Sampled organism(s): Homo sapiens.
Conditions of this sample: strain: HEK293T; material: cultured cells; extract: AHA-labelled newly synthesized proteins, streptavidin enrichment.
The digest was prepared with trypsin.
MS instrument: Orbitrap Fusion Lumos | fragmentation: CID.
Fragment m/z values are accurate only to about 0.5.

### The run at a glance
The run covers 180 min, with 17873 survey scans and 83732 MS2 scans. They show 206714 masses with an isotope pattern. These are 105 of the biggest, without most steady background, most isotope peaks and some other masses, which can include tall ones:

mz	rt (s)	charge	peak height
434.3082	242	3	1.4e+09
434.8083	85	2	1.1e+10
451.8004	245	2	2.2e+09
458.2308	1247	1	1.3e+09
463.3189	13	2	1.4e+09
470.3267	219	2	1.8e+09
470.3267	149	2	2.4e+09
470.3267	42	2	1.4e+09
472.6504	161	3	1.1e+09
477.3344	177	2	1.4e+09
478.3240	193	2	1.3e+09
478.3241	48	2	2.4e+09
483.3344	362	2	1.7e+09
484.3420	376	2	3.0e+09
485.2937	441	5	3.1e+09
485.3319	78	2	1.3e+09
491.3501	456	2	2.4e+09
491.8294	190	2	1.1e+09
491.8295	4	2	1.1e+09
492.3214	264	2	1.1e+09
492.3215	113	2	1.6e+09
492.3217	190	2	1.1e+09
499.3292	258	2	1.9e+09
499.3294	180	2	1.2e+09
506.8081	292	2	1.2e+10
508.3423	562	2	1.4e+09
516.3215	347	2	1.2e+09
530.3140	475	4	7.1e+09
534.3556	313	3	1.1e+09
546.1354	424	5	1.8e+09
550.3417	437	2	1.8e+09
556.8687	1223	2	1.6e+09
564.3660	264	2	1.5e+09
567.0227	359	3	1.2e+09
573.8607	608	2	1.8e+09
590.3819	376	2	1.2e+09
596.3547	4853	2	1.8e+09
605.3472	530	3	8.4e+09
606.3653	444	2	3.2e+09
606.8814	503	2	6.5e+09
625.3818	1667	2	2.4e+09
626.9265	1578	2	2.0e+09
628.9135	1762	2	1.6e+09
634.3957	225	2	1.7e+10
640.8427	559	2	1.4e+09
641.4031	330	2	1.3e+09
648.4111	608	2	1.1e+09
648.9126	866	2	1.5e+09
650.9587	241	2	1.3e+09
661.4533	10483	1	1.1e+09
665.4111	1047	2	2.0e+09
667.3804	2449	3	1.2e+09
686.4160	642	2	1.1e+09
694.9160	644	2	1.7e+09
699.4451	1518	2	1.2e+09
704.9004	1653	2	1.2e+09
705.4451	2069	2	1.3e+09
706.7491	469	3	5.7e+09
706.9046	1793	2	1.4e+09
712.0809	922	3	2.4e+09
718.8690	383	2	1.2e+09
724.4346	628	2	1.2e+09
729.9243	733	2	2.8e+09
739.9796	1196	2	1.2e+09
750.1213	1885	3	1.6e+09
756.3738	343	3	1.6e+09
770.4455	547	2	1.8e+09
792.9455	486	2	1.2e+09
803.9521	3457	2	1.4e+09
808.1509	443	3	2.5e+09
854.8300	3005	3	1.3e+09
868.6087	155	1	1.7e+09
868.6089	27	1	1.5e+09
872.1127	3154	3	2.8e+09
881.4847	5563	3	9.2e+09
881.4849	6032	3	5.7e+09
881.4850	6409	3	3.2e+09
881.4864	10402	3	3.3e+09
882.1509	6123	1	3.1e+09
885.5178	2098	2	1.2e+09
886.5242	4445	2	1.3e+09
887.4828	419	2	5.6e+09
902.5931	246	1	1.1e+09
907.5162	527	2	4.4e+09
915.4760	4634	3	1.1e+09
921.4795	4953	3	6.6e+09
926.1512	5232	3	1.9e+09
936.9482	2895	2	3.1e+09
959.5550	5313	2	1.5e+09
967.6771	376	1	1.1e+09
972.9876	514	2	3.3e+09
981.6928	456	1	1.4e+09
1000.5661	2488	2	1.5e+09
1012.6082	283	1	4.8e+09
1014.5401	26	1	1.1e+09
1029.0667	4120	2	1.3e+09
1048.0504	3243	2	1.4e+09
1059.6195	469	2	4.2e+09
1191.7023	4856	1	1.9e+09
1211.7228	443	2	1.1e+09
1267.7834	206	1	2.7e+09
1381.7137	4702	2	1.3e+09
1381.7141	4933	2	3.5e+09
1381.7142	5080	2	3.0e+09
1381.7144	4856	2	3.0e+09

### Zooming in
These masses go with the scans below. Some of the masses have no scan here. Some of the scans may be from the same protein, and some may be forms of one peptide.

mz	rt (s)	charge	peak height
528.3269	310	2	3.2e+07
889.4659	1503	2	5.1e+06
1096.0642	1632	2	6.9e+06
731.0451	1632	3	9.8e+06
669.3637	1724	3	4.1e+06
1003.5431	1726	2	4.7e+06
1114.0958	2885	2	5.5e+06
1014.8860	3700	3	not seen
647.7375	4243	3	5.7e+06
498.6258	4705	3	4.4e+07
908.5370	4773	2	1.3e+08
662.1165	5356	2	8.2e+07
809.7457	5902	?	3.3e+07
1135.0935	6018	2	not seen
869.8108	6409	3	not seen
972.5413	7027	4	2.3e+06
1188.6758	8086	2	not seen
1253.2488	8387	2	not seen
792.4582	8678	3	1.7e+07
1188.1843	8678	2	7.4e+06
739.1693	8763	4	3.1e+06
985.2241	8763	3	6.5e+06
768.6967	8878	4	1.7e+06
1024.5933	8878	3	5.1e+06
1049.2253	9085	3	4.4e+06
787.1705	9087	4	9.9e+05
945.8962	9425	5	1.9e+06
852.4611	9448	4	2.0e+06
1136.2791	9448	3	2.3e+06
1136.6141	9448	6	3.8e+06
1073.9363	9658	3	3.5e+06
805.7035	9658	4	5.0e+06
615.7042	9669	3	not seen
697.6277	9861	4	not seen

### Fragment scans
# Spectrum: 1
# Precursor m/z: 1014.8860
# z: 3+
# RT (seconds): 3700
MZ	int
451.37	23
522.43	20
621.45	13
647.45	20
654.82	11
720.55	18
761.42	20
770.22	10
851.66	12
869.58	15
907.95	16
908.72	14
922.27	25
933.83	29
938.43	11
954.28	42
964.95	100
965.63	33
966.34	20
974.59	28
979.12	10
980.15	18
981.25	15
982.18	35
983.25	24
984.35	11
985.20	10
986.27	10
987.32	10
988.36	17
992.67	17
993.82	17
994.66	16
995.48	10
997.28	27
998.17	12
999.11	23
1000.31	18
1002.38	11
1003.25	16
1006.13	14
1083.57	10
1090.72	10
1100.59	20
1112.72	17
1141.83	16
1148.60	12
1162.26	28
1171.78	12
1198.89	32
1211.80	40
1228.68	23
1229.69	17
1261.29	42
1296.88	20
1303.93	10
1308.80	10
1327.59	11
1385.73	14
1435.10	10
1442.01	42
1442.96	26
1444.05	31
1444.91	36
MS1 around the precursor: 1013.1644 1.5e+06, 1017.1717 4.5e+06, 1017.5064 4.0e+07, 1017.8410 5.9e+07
Interpreted peaks: y1 = 451.37, y2 = 522.43, y3 = 621.45, b3 = 647.45, y4 = 720.55, b4 = 761.42, y11++ = 770.22, y12++ = 851.66, y13++ = 907.95, y14++ = 965.63, y7 = 1100.59, b17++ = 1112.72, y18++ = 1141.83, b18++ = 1162.26, y8 = 1171.78, y19++ = 1198.89, b19++ = 1211.80, b9 = 1228.68, b9 M+1 = 1229.69, b20++ = 1261.29, b21++ = 1296.88, y9 = 1308.80
Proposed peptides:
- (tmtpro)-NIDNPALADIYTEHAH(ox)QVVVAK(tmtpro)	0.70
From: WD repeat-containing protein 1 (WDR1, O75083), if the peptide is right

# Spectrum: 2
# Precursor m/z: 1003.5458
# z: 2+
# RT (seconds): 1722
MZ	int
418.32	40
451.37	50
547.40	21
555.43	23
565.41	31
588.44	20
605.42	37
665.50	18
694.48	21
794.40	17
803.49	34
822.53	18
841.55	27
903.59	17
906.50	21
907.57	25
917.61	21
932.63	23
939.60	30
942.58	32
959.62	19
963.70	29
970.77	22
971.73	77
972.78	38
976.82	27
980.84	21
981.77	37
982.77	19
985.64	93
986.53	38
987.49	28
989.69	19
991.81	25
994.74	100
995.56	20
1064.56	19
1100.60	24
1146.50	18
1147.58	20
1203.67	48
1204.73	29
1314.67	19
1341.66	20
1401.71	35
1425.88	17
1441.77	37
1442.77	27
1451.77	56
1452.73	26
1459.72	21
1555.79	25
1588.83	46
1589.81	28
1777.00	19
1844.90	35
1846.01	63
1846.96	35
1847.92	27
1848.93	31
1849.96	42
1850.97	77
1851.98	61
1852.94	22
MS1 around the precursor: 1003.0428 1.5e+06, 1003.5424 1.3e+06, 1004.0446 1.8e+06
Interpreted peaks: b1 = 418.32, y1 = 451.37, b2 = 547.40, y2 = 565.41, y3 = 694.48, b4 = 803.49, y4 = 841.55, b6 = 917.61, y5 = 942.58, precursor-H2O++ = 994.74, b7 = 1064.56, b8-H2O = 1147.58, y8 = 1203.67, y8 M+1 = 1204.73, y9-NH3 = 1314.67, b10 = 1441.77, y10 = 1459.72, b11 = 1555.79, y11 = 1588.83, y11 M+1 = 1589.81
Proposed peptides:
- (tmtpro)-IEQQGGFTFENK(tmtpro)	0.99
From: Importin-8 (IPO8, O15397)

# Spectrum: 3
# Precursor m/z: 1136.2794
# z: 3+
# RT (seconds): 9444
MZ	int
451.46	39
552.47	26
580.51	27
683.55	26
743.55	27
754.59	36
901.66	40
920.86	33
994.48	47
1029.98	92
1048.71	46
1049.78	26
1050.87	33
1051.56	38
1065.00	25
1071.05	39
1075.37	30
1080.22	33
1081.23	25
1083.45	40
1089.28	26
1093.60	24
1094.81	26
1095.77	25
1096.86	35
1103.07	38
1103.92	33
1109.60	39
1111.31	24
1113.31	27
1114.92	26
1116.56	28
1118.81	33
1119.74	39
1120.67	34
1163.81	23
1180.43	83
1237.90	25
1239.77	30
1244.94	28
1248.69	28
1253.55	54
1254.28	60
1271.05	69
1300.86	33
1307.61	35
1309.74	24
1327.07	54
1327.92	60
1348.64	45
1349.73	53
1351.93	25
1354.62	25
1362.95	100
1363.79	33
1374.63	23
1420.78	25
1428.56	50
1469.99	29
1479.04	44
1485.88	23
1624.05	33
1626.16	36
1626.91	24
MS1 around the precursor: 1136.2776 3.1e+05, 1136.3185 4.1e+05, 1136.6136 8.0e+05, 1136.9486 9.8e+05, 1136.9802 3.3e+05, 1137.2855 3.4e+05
Interpreted peaks: y1 = 451.46, y2 = 552.47, y3 = 683.55, b10++ = 743.55, y4 = 754.59, y5 = 901.66, b5 or b14-H2O++ = 920.86, b15++ = 994.48, b16++ or y16++ = 1029.98, y6 = 1048.71, y6 M+1 = 1049.78, b17++ = 1080.22, y17++ = 1094.81, y7 = 1119.74, y7 M+1 = 1120.67, b19++ = 1180.43, b20-H2O++ = 1244.94, y8 = 1248.69, y21++ = 1300.86, y9 = 1349.73, b22++ = 1362.95, y10 = 1420.78, b23++ = 1428.56, b24-H2O++ = 1469.99, b24++ = 1479.04, b10 = 1485.88
Proposed peptides:
- (tmtpro)-ILYLINQGEHLGTTEATEAFFAMTK(tmtpro)	0.99
From: Coatomer subunit gamma-1 (COPG1, Q9Y678)

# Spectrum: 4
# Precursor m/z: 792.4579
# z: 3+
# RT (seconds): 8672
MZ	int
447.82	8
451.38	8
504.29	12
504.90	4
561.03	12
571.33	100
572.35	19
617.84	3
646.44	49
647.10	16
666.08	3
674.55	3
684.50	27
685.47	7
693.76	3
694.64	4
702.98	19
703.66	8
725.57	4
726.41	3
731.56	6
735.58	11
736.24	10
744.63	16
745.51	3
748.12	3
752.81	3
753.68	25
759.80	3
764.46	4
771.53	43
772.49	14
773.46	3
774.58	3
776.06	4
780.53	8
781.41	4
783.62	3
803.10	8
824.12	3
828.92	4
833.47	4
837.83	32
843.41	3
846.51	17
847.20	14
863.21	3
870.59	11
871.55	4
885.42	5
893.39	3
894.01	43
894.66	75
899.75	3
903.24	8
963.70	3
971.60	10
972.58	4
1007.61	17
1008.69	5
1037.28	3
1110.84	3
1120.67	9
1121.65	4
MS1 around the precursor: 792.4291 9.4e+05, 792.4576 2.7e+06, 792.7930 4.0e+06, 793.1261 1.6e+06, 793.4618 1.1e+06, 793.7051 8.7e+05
Interpreted peaks: b6++ = 447.82, b7++ = 504.29, b8++ = 561.03, y5 = 571.33, y5 M+1 = 572.35, b10++ = 646.44, b4 = 674.55, y6 = 684.50, y6 M+1 = 685.47, b11++ = 702.98, b5 = 731.56, b12-H2O++ = 744.63, b12++ = 753.68, y7 = 771.53, y7 M+1 = 772.49, b13++ = 803.10, b14-H2O++ = 837.83, b14++ = 846.51, y8 = 870.59, y8 M+1 = 871.55, b15-H2O++ = 894.01, b15++ = 903.24, y9 = 971.60, y9 M+1 = 972.58, b7 = 1007.61, b7 M+1 = 1008.69, b8 = 1120.67, b8 M+1 = 1121.65
Proposed peptides:
- (tmtpro)-ALNAGYILNGLTVSIPGLER	0.99
From: Coatomer subunit gamma-1 (COPG1, Q9Y678)

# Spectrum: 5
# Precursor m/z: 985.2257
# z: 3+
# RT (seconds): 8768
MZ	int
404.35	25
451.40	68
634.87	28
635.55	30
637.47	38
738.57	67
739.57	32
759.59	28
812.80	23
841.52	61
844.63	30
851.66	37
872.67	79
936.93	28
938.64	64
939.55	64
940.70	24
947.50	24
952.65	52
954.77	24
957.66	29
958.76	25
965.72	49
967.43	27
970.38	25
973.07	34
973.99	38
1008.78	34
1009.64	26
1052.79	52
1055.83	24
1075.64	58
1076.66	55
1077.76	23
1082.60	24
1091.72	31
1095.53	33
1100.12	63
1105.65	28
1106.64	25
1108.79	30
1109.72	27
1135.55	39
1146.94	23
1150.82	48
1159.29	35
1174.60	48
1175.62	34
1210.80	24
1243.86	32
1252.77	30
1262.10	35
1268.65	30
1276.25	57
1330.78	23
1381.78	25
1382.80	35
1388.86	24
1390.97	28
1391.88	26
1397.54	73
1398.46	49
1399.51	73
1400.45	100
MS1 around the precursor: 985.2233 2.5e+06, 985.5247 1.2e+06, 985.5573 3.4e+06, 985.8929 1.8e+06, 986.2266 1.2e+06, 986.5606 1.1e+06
Interpreted peaks: b1 = 404.35, y1 = 451.40, y2 = 637.47, y3 = 738.57, y3 M+1 = 739.57, b11++ = 812.80, b5 = 844.63, y4 = 851.66, y5 = 938.64, b15++ = 1008.78, y15++ = 1055.83, y6 = 1075.64, b7 = 1105.65, b17++ = 1108.79, b18++ = 1159.29, b8 = 1268.65, y9 = 1330.78, b9 = 1381.78
Proposed peptides:
- (tmtpro)-VLQQAFNYLNQGVVHSITWK(tmtpro)	0.99
From: Importin-8 (IPO8, O15397)

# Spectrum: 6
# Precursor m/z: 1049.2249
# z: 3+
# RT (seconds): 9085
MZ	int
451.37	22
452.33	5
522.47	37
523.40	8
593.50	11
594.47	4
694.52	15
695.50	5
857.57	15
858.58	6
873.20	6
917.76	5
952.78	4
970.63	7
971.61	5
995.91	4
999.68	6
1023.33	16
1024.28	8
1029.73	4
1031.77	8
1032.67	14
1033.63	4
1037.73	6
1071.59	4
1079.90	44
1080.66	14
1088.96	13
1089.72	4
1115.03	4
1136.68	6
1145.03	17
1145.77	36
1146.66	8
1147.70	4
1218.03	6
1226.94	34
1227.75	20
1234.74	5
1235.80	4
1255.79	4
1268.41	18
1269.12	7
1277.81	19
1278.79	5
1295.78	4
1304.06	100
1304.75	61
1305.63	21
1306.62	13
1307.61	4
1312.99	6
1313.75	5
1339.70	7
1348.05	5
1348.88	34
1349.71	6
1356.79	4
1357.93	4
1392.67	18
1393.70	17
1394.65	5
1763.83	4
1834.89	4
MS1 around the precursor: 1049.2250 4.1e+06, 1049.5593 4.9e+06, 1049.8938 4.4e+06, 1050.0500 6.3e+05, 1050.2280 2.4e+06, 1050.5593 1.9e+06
Interpreted peaks: y1 = 451.37, y2 = 522.47, y2 M+1 = 523.40, y3 = 593.50, y3 M+1 = 594.47, y4 = 694.52, y4 M+1 = 695.50, y5 = 857.57, y5 M+1 = 858.58, b14++ = 917.76, y6 = 970.63, y6 M+1 = 971.61, b16-H2O++ = 1023.33, b6 = 1071.59, b17-H2O++ = 1079.90, b17++ = 1088.96, b18++ = 1145.03, b19++ = 1226.94, b7 = 1234.74, b7 M+1 = 1235.80, b20-H2O++ = 1268.41, y9-NH3 = 1295.78, b21-H2O++ = 1304.06, b9 = 1392.67, b9 M+1 = 1393.70
Proposed peptides:
- (tmtpro)-FDIFEDYASPTTAAQTLLYTAAK(tmtpro)	0.99
From: Importin-8 (IPO8, O15397)

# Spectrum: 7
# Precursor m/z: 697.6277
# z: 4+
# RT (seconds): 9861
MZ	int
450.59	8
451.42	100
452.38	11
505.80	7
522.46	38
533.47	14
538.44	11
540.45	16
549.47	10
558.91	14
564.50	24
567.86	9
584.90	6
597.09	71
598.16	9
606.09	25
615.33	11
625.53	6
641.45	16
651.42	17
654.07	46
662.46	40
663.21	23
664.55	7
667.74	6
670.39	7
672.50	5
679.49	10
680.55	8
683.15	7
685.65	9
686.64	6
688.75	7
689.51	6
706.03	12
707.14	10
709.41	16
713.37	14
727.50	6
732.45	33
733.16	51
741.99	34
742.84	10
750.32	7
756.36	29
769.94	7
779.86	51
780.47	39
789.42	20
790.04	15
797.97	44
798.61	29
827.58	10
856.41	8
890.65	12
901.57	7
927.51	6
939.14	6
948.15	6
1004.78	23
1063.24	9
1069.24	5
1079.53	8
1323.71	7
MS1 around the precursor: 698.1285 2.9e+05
Interpreted peaks: y1 = 451.42, y1 M+1 = 452.38, y2 = 522.46, y7++ = 533.47, a2 = 538.44, b7++ or b2-NH3 = 549.47, b8++ = 606.09, y3 = 651.42, y9++ = 654.07, b9++ = 662.46, b10++ = 706.03, y11++ = 733.16, y4 = 780.47, b12++ = 797.97, b14++ = 890.65, b15-H2O++ = 939.14, b15++ = 948.15, b16++ = 1004.78, b17++ = 1069.24, b7-H2O = 1079.53, b9 = 1323.71
Proposed peptides:
- (tmtpro)-NFDSLESLISAIQGDIEEAK(tmtpro)	0.99
From: Riboflavin kinase (RFK, Q969G6)

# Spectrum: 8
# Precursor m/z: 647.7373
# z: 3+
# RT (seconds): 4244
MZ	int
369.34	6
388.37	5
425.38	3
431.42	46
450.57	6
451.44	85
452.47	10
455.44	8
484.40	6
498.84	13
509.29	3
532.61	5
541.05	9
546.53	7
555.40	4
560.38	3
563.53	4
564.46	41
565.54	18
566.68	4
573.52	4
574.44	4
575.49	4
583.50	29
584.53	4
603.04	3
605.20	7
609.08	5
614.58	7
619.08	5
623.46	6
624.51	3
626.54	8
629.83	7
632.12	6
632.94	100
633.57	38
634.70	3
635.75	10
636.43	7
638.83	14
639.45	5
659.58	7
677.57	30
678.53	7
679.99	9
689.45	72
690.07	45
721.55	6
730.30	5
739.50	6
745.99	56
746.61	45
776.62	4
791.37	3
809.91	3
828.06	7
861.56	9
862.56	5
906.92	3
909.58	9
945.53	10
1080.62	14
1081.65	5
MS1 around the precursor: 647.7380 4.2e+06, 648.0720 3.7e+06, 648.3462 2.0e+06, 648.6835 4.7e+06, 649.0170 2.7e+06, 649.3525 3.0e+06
Interpreted peaks: y1 = 451.44, y1 M+1 = 452.47, b6++ = 455.44, y2 = 564.46, y2 M+1 = 565.54, y7++ = 573.52, b8++ = 583.50, b9++ = 632.94, y3-H2O = 659.58, y3 = 677.57, y3 M+1 = 678.53, b10++ = 689.45, b4-H2O = 721.55, b4 = 739.50, b11++ = 745.99, y4 = 776.62, b6 = 909.58
Proposed peptides:
- (tmtpro)-TYAVGIQQVLLK(tmtpro)	0.99
From: Importin-8 (IPO8, O15397)

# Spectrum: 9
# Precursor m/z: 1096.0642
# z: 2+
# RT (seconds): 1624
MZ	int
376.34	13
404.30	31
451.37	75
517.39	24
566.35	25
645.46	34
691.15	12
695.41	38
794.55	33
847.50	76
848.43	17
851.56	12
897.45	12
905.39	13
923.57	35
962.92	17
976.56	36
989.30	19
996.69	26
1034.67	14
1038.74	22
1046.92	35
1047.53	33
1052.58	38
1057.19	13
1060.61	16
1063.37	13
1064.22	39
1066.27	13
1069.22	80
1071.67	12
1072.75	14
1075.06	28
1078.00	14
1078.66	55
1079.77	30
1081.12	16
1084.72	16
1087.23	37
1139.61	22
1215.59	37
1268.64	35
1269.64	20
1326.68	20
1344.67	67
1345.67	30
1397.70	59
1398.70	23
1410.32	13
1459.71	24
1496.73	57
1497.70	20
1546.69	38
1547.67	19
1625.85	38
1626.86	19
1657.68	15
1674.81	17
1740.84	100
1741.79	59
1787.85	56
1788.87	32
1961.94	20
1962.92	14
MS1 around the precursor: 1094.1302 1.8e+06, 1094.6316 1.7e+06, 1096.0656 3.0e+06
Interpreted peaks: a1 = 376.34, b1 = 404.30, y1 = 451.37, b2 = 517.39, y2 = 566.35, b3 = 645.46, y3 = 695.41, y4 = 794.55, b5 = 847.50, b5 M+1 = 848.43, y5 = 923.57, b6 = 976.56, y6 = 1052.58, precursor-H2O++ = 1087.23, b7 = 1139.61, y7 = 1215.59, b8 = 1268.64, b8 M+1 = 1269.64, y8-H2O = 1326.68, y8 = 1344.67, y8 M+1 = 1345.67, b9 = 1397.70, b9 M+1 = 1398.70, y9 = 1459.71, b10 = 1496.73, b10 M+1 = 1497.70, y10 = 1546.69, y10 M+1 = 1547.67, b11 = 1625.85, b11 M+1 = 1626.86, y11-NH3 = 1657.68, y11 = 1674.81, b12 = 1740.84, b12 M+1 = 1741.79, y12 = 1787.85, y12 M+1 = 1788.87
Proposed peptides:
- (tmtpro)-VLQSDEYEEVEDK(tmtpro)	0.99
From: Importin-8 (IPO8, O15397)

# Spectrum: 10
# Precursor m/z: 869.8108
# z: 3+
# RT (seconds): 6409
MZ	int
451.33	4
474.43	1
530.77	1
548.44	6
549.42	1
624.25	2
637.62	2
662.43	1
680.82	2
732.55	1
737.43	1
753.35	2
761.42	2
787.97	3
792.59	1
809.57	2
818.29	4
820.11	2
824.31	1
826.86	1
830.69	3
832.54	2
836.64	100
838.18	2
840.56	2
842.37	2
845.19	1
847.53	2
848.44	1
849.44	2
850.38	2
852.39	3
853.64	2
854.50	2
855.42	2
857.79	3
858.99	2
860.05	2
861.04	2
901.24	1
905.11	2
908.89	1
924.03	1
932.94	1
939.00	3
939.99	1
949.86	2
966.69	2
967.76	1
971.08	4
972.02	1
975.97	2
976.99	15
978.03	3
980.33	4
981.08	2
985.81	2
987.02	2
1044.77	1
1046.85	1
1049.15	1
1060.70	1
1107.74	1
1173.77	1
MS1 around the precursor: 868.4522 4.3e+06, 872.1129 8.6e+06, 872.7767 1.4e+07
Interpreted peaks: y3 = 451.33, y4 = 548.44, y4 M+1 = 549.42
Proposed peptides:
- (tmtpro)-VAATRQEIFQEQLAAVPEFR	0.90
From: Coatomer subunit gamma-1 (COPG1, Q9Y678)

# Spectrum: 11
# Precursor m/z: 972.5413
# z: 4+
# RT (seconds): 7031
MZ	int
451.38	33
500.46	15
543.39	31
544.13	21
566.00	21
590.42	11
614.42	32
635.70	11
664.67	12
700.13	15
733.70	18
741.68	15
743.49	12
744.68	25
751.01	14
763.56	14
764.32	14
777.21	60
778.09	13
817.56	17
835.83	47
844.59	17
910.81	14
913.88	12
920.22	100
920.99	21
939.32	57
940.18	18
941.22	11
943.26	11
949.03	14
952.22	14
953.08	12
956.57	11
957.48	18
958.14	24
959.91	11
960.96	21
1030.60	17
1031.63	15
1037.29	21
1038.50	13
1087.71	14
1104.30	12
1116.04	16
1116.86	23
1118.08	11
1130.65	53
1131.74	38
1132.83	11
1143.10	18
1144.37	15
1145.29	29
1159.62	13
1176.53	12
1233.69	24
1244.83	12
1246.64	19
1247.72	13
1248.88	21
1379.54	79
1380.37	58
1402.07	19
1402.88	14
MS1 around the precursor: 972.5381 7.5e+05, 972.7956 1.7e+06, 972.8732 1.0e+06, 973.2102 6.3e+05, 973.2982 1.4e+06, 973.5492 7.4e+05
Interpreted peaks: y1 = 451.38, y7++ = 543.39, b3 = 590.42, b10++ = 614.42, y11++ = 733.70, y20+++ = 744.68, b6 = 817.56, y15++ = 910.81, y26+++ = 920.22, y16++ = 939.32, y20++ = 1116.04, b9 = 1130.65, b9 M+1 = 1131.74, y26++ = 1379.54, b28++ = 1402.07
Proposed peptides:
- (tmtpro)-LTAGLGSLIPEGDAGPDAAGPDAAGPLLPGRPQVK(tmtpro)	0.90
From: Carboxypeptidase D (CPD, O75976)

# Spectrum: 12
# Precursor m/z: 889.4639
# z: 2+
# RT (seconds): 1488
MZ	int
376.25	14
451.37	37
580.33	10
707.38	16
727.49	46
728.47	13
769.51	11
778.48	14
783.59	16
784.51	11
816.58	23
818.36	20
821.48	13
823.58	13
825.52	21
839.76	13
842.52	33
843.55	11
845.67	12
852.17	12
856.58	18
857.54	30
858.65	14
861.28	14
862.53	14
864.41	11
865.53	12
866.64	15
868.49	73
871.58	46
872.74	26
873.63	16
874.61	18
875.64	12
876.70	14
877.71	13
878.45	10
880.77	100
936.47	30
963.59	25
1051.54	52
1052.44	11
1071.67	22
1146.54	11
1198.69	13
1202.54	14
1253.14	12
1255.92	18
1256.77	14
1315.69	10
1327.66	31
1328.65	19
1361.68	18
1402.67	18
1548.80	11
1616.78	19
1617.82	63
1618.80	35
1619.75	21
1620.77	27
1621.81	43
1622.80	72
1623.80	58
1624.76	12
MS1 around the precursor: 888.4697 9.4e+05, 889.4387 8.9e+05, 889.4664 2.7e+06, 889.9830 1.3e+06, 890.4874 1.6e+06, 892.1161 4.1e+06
Interpreted peaks: b1 = 376.25, y1 = 451.37, y2 = 580.33, b4 = 707.38, y3 = 727.49, y3 M+1 = 728.47, b5 = 821.48, y4-NH3 = 825.52, y4 = 842.52, y4 M+1 = 843.55, precursor-H2O++ = 880.77, b6 = 936.47, b7 = 1051.54, b7 M+1 = 1052.44, y6 = 1071.67, b8 = 1198.69, y7 = 1202.54, y8 = 1315.69, b9 = 1327.66, b9 M+1 = 1328.65, y9 = 1402.67
Proposed peptides:
- (tmtpro)-ASLMNDDFEK(tmtpro)	0.99
From: Protein kinase C and casein kinase substrate in neurons protein 2 (PACSIN2, Q9UNF0)

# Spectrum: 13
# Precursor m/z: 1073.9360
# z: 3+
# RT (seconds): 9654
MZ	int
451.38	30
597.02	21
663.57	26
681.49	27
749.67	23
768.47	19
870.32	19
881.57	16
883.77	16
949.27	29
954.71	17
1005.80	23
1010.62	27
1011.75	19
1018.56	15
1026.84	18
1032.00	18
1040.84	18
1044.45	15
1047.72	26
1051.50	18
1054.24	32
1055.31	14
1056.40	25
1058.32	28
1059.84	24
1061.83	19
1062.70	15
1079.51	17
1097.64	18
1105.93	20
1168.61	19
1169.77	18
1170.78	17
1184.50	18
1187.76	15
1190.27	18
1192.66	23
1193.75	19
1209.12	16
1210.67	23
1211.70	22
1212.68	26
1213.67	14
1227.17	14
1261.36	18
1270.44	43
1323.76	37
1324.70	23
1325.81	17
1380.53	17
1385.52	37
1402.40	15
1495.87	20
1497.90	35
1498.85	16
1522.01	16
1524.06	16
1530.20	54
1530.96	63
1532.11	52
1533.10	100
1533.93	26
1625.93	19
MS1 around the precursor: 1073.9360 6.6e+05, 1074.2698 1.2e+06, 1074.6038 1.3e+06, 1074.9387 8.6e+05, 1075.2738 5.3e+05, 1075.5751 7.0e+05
Against scan 7, the neutral mass is about 432.30 Da heavier. Shared peaks include that scan's b9 and y1. Shifted by that mass, divided by the ion's charge: that scan's y2 to 954.71 (y3 here), y4 to 1212.68 (y5 here), y7++ to 749.67 (y8++ here), y9++ to 870.32 (y10++ here), y11++ to 949.27 (y12++ here).
Interpreted peaks: y1 = 451.38, y6++ = 663.57, b3 = 681.49, y8++ = 749.67, b4 = 768.47, y10++ = 870.32, b5 or b14-H2O++ = 881.57, y2 = 883.77, y12++ = 949.27, y3 = 954.71, y13++ = 1005.80, b6 = 1010.62, b6 M+1 = 1011.75, b7-H2O = 1079.51, b7 = 1097.64, y15++ = 1105.93, b8-H2O = 1192.66, b8-H2O M+1 = 1193.75, b8 = 1210.67, b8 M+1 = 1211.70, y5 = 1212.68, y5 M+1 = 1213.67, y18++ = 1270.44, b9 = 1323.76, b9 M+1 = 1324.70, b20++ = 1385.52, y8 = 1497.90, y8 M+1 = 1498.85, y9 = 1625.93
Proposed peptides:
- (tmtpro)-NFDSLESLISAIQGDIEEAK(tmtpro)K(tmtpro)	0.99
From: Riboflavin kinase (RFK, Q969G6)

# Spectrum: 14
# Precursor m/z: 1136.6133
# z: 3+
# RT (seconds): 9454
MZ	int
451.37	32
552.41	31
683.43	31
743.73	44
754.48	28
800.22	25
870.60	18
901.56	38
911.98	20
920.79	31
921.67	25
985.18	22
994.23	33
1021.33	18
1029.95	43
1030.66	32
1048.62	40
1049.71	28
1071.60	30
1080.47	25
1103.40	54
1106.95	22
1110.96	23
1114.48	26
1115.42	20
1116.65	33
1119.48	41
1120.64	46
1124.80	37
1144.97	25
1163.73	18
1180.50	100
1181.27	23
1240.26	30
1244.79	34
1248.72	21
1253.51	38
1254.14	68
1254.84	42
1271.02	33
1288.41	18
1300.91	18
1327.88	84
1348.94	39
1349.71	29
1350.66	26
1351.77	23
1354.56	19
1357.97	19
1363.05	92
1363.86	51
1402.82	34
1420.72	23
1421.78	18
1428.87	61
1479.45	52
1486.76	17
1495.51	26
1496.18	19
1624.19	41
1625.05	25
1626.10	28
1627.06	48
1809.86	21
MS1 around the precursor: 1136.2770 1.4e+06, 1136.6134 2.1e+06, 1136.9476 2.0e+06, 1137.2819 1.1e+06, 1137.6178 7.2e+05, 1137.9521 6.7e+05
Interpreted peaks: y1 = 451.37, y2 = 552.41, y3 = 683.43, y4 = 754.48, b13-H2O++ = 870.60, y5 = 901.56, b5 = 920.79, b16-H2O++ or y16-H2O++ = 1021.33, y16++ or b16++ = 1029.95, y6 = 1048.62, y6 M+1 = 1049.71, b17-H2O++ = 1071.60, b17++ = 1080.47, y7 = 1119.48, b18++ = 1144.97, b7 = 1163.73, b19++ = 1180.50, y20++ = 1244.79, y8 = 1248.72, b20++ = 1254.14, b21++ = 1327.88, y22++ = 1357.97, b22++ = 1363.05, y10 = 1420.72, y10 M+1 = 1421.78, b23++ = 1428.87, b24++ = 1479.45, b10 = 1486.76, y24++ = 1496.18
Proposed peptides:
- (tmtpro)-ILYLIN(deam)QGEHLGTTEATEAFFAMTK(tmtpro)	0.35
- (tmtpro)-ILYLINQ(deam)GEHLGTTEATEAFFAMTK(tmtpro)	0.35
From: Coatomer subunit gamma-1 (COPG1, Q9Y678), if the peptide is right

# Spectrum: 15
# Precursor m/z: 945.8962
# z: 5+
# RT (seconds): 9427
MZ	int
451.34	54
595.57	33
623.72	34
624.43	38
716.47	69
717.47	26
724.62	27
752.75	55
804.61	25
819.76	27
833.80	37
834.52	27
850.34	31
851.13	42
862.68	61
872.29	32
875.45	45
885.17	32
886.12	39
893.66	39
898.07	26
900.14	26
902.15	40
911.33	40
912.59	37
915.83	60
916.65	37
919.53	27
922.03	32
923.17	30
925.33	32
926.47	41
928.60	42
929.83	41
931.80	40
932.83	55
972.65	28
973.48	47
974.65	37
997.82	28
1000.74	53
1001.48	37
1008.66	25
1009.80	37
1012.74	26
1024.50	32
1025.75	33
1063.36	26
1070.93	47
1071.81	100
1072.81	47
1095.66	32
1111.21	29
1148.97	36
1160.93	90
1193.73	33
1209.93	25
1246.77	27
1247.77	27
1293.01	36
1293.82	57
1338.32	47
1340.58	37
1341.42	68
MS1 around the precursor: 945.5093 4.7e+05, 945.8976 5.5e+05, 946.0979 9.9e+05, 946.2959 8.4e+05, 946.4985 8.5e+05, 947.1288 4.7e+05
Interpreted peaks: y1 = 451.34, b4 = 716.47, b4 M+1 = 717.47, y23+++ or b14++ = 900.14, b9 = 1246.77, y22++ = 1293.01
Proposed peptides:
- (tmtpro)-QLGIPTANFPEQVVDNLPADISTGIYYGWASVGSGDVHK(tmtpro) via the M+1 peak	0.80
- (tmtpro)-QLGIPTANFPEQVVDN(deam)LPADISTGIYYGWASVGSGDVHK(tmtpro)	0.05
From: Riboflavin kinase (RFK, Q969G6)

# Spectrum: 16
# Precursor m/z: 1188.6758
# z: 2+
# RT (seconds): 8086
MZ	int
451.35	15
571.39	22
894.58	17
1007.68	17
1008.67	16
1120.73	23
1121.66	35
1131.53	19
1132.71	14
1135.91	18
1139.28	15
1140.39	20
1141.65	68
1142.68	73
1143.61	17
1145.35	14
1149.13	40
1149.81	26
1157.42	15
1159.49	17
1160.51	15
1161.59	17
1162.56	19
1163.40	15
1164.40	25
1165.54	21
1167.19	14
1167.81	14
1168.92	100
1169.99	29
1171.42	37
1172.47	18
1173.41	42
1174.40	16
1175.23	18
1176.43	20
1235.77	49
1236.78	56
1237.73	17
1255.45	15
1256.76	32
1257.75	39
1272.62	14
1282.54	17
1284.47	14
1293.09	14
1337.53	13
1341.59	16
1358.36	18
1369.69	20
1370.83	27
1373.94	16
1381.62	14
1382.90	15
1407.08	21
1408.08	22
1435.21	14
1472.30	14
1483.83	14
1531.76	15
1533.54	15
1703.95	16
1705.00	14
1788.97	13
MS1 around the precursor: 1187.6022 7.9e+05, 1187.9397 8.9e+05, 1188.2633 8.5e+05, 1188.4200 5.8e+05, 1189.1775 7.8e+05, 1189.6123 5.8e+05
Relative to scan 4, this peptide measures about 0.99 Da heavier. Shared peaks include scan 4's b7, b8 and y5.
Interpreted peaks: y5 = 571.39, b6 = 894.58, b7 = 1007.68, b8 = 1120.73, y11 = 1141.65, b9 = 1235.77, y12 = 1256.76, y13 = 1369.69, b15-NH3 = 1788.97
Proposed peptides:
- (tmtpro)-ALNAGYILN(deam)GLTVSIPGLER	0.70
From: Coatomer subunit gamma-1 (COPG1, Q9Y678), if the peptide is right

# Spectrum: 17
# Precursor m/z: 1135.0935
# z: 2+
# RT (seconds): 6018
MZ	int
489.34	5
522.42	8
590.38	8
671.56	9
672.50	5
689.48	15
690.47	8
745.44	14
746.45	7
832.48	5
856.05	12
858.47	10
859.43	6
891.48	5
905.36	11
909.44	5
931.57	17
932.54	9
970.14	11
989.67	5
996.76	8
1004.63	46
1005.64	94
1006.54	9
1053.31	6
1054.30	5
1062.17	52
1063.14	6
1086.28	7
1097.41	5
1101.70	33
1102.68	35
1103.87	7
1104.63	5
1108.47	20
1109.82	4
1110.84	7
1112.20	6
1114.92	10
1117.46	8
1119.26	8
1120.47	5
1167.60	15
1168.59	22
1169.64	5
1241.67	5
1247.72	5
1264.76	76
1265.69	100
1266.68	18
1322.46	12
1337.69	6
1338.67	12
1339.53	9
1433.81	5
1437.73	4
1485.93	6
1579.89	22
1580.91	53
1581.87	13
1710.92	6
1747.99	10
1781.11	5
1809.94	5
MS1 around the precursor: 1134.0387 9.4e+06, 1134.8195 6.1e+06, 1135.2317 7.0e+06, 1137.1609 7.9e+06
Interpreted peaks: b7 = 989.67, y9 = 1004.63, b8 = 1102.68, b8 M+1 = 1103.87, y10 = 1167.60, b9-H2O = 1247.72, b9 = 1265.69, b9 M+1 = 1266.68, y12 = 1337.69, b11 = 1433.81, b13 = 1710.92, b14 = 1809.94
Proposed peptides:
- (tmtpro)-LDN(deam)GQVGLYPANYVEAIQ	0.45
- (tmtpro)-LDNGQ(deam)VGLYPANYVEAIQ	0.05
From: Protein kinase C and casein kinase substrate in neurons protein 2 (PACSIN2, Q9UNF0), if the peptide is right

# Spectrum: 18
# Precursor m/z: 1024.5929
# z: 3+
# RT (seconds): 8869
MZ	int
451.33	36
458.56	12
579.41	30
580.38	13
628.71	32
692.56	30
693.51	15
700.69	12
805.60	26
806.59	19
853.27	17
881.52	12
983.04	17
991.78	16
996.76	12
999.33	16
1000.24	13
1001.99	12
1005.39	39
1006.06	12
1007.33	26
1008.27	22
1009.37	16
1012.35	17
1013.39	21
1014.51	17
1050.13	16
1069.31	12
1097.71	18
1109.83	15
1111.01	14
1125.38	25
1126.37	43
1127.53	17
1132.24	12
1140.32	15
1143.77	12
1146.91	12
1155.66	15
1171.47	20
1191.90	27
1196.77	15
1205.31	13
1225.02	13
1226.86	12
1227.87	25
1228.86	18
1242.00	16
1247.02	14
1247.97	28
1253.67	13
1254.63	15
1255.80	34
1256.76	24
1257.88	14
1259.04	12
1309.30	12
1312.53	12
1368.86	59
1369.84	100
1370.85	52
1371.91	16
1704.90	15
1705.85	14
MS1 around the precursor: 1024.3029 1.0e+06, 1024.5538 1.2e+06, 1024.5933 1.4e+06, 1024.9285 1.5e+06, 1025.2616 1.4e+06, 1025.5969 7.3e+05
Interpreted peaks: y1 = 451.33, y2 = 579.41, y2 M+1 = 580.38, b8++ = 628.71, y3 = 692.56, y3 M+1 = 693.51, y4 = 805.60, y6 = 991.78, b17-H2O++ = 1125.38, b8 = 1255.80, b8 M+1 = 1256.76, b9 = 1368.86
Proposed peptides:
- (tmtpro)-IQQQIVQLLPDSSYYSVLLQK(tmtpro)	0.90
From: Importin-8 (IPO8, O15397)

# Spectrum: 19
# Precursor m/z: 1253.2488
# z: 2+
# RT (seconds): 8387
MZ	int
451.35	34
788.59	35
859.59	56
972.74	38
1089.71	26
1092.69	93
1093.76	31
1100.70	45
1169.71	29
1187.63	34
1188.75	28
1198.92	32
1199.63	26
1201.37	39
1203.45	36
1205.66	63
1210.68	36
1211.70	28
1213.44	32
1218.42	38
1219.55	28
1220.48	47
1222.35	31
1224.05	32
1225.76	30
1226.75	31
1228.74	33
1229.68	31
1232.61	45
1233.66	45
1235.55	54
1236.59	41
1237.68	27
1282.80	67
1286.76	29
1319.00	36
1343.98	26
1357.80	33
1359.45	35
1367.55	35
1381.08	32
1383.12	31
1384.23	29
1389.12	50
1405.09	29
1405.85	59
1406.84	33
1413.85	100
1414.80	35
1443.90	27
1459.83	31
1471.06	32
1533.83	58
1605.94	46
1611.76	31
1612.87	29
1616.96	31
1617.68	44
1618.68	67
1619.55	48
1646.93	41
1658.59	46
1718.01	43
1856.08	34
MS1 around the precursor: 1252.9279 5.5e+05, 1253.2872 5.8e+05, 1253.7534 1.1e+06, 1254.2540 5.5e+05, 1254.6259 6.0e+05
Interpreted peaks: y1 = 451.35, b5 = 788.59, b6 = 859.59, b7 = 972.74, y7 = 1092.69, y7 M+1 = 1093.76, b8 = 1100.70, b9-H2O = 1169.71, b9 = 1187.63, y8 = 1205.66, y9 = 1319.00, y10 = 1405.85, y10 M+1 = 1406.84, b11 = 1413.85, b11 M+1 = 1414.80, y11 = 1533.83, y12 = 1646.93, y13 = 1718.01, b15 = 1856.08
Proposed peptides:
- (tmtpro)-VEAALALQSLISNQIQAK(tmtpro)	0.99
From: Importin-8 (IPO8, O15397)

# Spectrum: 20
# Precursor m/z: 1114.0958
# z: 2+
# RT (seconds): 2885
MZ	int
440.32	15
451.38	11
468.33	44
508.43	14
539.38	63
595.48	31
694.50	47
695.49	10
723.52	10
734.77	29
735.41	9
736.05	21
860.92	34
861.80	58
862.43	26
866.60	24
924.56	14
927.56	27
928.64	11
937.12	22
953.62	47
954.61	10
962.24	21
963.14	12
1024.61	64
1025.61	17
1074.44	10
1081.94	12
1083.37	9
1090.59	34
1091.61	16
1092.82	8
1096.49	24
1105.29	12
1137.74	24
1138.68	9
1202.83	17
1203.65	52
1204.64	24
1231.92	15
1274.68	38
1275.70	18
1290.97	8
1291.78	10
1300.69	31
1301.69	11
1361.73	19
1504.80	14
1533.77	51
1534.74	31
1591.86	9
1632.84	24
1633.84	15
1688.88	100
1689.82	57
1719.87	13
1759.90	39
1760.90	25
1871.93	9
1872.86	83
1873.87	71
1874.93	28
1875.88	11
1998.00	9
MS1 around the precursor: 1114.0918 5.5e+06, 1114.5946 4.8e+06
Interpreted peaks: a1 = 440.32, y1 = 451.38, b1 = 468.33, y2 = 508.43, b2 = 539.38, y3 = 595.48, y4 = 694.50, b4 = 723.52, y6 = 866.60, b6 = 927.56, b6 M+1 = 928.64, y7 = 953.62, y7 M+1 = 954.61, y8 = 1024.61, y8 M+1 = 1025.61, b7 = 1090.59, b7 M+1 = 1091.61, precursor-H2O++ = 1105.29, y9 = 1137.74, y9 M+1 = 1138.68, b8 = 1203.65, b8 M+1 = 1204.64, b9 = 1274.68, b9 M+1 = 1275.70, y10 = 1300.69, y10 M+1 = 1301.69, b10 = 1361.73, y12 = 1504.80, b12 = 1533.77, b12 M+1 = 1534.74, y13 = 1591.86, b13 = 1632.84, b13 M+1 = 1633.84, y14 = 1688.88, y14 M+1 = 1689.82, b14 = 1719.87, y15 = 1759.90, y15 M+1 = 1760.90
Proposed peptides:
- (tmtpro)-YAPSGFYIASGDVSGK(tmtpro)	0.99
From: WD repeat-containing protein 1 (WDR1, O75083)

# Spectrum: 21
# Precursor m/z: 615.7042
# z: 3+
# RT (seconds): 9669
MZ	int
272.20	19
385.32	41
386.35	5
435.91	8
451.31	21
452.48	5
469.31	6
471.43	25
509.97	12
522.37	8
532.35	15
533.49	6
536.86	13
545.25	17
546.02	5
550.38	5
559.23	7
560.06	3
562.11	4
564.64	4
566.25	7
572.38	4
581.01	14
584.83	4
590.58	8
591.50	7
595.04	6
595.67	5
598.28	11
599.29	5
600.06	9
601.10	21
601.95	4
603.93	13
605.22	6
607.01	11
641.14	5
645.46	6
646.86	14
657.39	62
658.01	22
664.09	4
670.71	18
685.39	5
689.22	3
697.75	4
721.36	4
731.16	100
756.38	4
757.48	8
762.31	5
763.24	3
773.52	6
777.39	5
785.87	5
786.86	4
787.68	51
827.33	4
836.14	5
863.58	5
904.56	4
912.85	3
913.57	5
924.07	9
Interpreted peaks: y2 = 272.20, y3 = 385.32, y3 M+1 = 386.35, b5++ = 435.91, b6++ = 471.43, y4 = 532.35, y4 M+1 = 533.49, b7++ = 536.86, y9++ = 545.25, b8++ = 601.10, y5 = 645.46, b9++ = 657.39, b10++ = 731.16, b4 = 757.48, y6 = 773.52, b11++ = 787.68, y7 = 904.56
Proposed peptides:
- (tmtpro)-EPLIIAMQIFLPR	0.99
From: Importin-8 (IPO8, O15397)

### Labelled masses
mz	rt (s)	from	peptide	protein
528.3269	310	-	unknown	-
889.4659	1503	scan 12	(tmtpro)-ASLMNDDFEK(tmtpro)	PACSIN2
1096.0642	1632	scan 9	(tmtpro)-VLQSDEYEEVEDK(tmtpro)	IPO8
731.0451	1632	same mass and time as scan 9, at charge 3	(tmtpro)-VLQSDEYEEVEDK(tmtpro)	IPO8
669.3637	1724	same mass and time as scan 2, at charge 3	(tmtpro)-IEQQGGFTFENK(tmtpro)	IPO8
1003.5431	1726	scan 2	(tmtpro)-IEQQGGFTFENK(tmtpro)	IPO8
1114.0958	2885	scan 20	(tmtpro)-YAPSGFYIASGDVSGK(tmtpro)	WDR1
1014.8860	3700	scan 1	(tmtpro)-NIDNPALADIYTEHAH(ox)QVVVAK(tmtpro) (uncertain)	WDR1, if the peptide is right
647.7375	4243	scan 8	(tmtpro)-TYAVGIQQVLLK(tmtpro)	IPO8
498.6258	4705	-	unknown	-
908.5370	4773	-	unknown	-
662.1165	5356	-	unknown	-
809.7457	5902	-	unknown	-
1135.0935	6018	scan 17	(tmtpro)-LDN(deam)GQVGLYPANYVEAIQ (only a guess)	PACSIN2, if the peptide is right
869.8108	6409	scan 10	(tmtpro)-VAATRQEIFQEQLAAVPEFR	COPG1
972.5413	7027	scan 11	(tmtpro)-LTAGLGSLIPEGDAGPDAAGPDAAGPLLPGRPQVK(tmtpro)	CPD
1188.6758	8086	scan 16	(tmtpro)-ALNAGYILN(deam)GLTVSIPGLER (uncertain)	COPG1, if the peptide is right
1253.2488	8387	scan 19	(tmtpro)-VEAALALQSLISNQIQAK(tmtpro)	IPO8
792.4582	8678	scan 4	(tmtpro)-ALNAGYILNGLTVSIPGLER	COPG1
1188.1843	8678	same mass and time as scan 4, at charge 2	(tmtpro)-ALNAGYILNGLTVSIPGLER	COPG1
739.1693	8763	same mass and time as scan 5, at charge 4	(tmtpro)-VLQQAFNYLNQGVVHSITWK(tmtpro)	IPO8
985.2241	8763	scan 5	(tmtpro)-VLQQAFNYLNQGVVHSITWK(tmtpro)	IPO8
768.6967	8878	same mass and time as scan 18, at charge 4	(tmtpro)-IQQQIVQLLPDSSYYSVLLQK(tmtpro)	IPO8
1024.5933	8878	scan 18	(tmtpro)-IQQQIVQLLPDSSYYSVLLQK(tmtpro)	IPO8
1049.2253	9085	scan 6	(tmtpro)-FDIFEDYASPTTAAQTLLYTAAK(tmtpro)	IPO8
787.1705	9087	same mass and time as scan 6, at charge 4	(tmtpro)-FDIFEDYASPTTAAQTLLYTAAK(tmtpro)	IPO8
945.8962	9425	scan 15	(tmtpro)-QLGIPTANFPEQVVDNLPADISTGIYYGWASVGSGDVHK(tmtpro) via the M+1 peak (uncertain)	RFK
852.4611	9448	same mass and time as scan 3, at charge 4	(tmtpro)-ILYLINQGEHLGTTEATEAFFAMTK(tmtpro)	COPG1
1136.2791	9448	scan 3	(tmtpro)-ILYLINQGEHLGTTEATEAFFAMTK(tmtpro)	COPG1
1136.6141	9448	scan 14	(tmtpro)-ILYLIN(deam)QGEHLGTTEATEAFFAMTK(tmtpro) (only a guess)	COPG1, if the peptide is right
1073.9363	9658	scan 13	(tmtpro)-NFDSLESLISAIQGDIEEAK(tmtpro)K(tmtpro)	RFK
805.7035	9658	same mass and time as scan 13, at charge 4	(tmtpro)-NFDSLESLISAIQGDIEEAK(tmtpro)K(tmtpro)	RFK
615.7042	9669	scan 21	(tmtpro)-EPLIIAMQIFLPR	IPO8
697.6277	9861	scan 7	(tmtpro)-NFDSLESLISAIQGDIEEAK(tmtpro)	RFK

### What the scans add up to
- Scans 2, 5, 6, 8, 9, 18, 19 and 21: 8 peptides of Importin-8 (IPO8, O15397). These scans cover residues 169-202, 296-307, 322-341, 381-403, 516-533, 592-604 and 1011-1022 of its 1037 residues.
- Scans 3, 4 and 10: 3 peptides of Coatomer subunit gamma-1 (COPG1, Q9Y678). These scans cover residues 51-75, 541-560 and 605-624 of its 874 residues. Scans 14 and 16 may belong here too.
- Scans 7, 13 and 15: 3 peptides of Riboflavin kinase (RFK, Q969G6). These scans cover residues 22-60 and 108-128 of its 155 residues.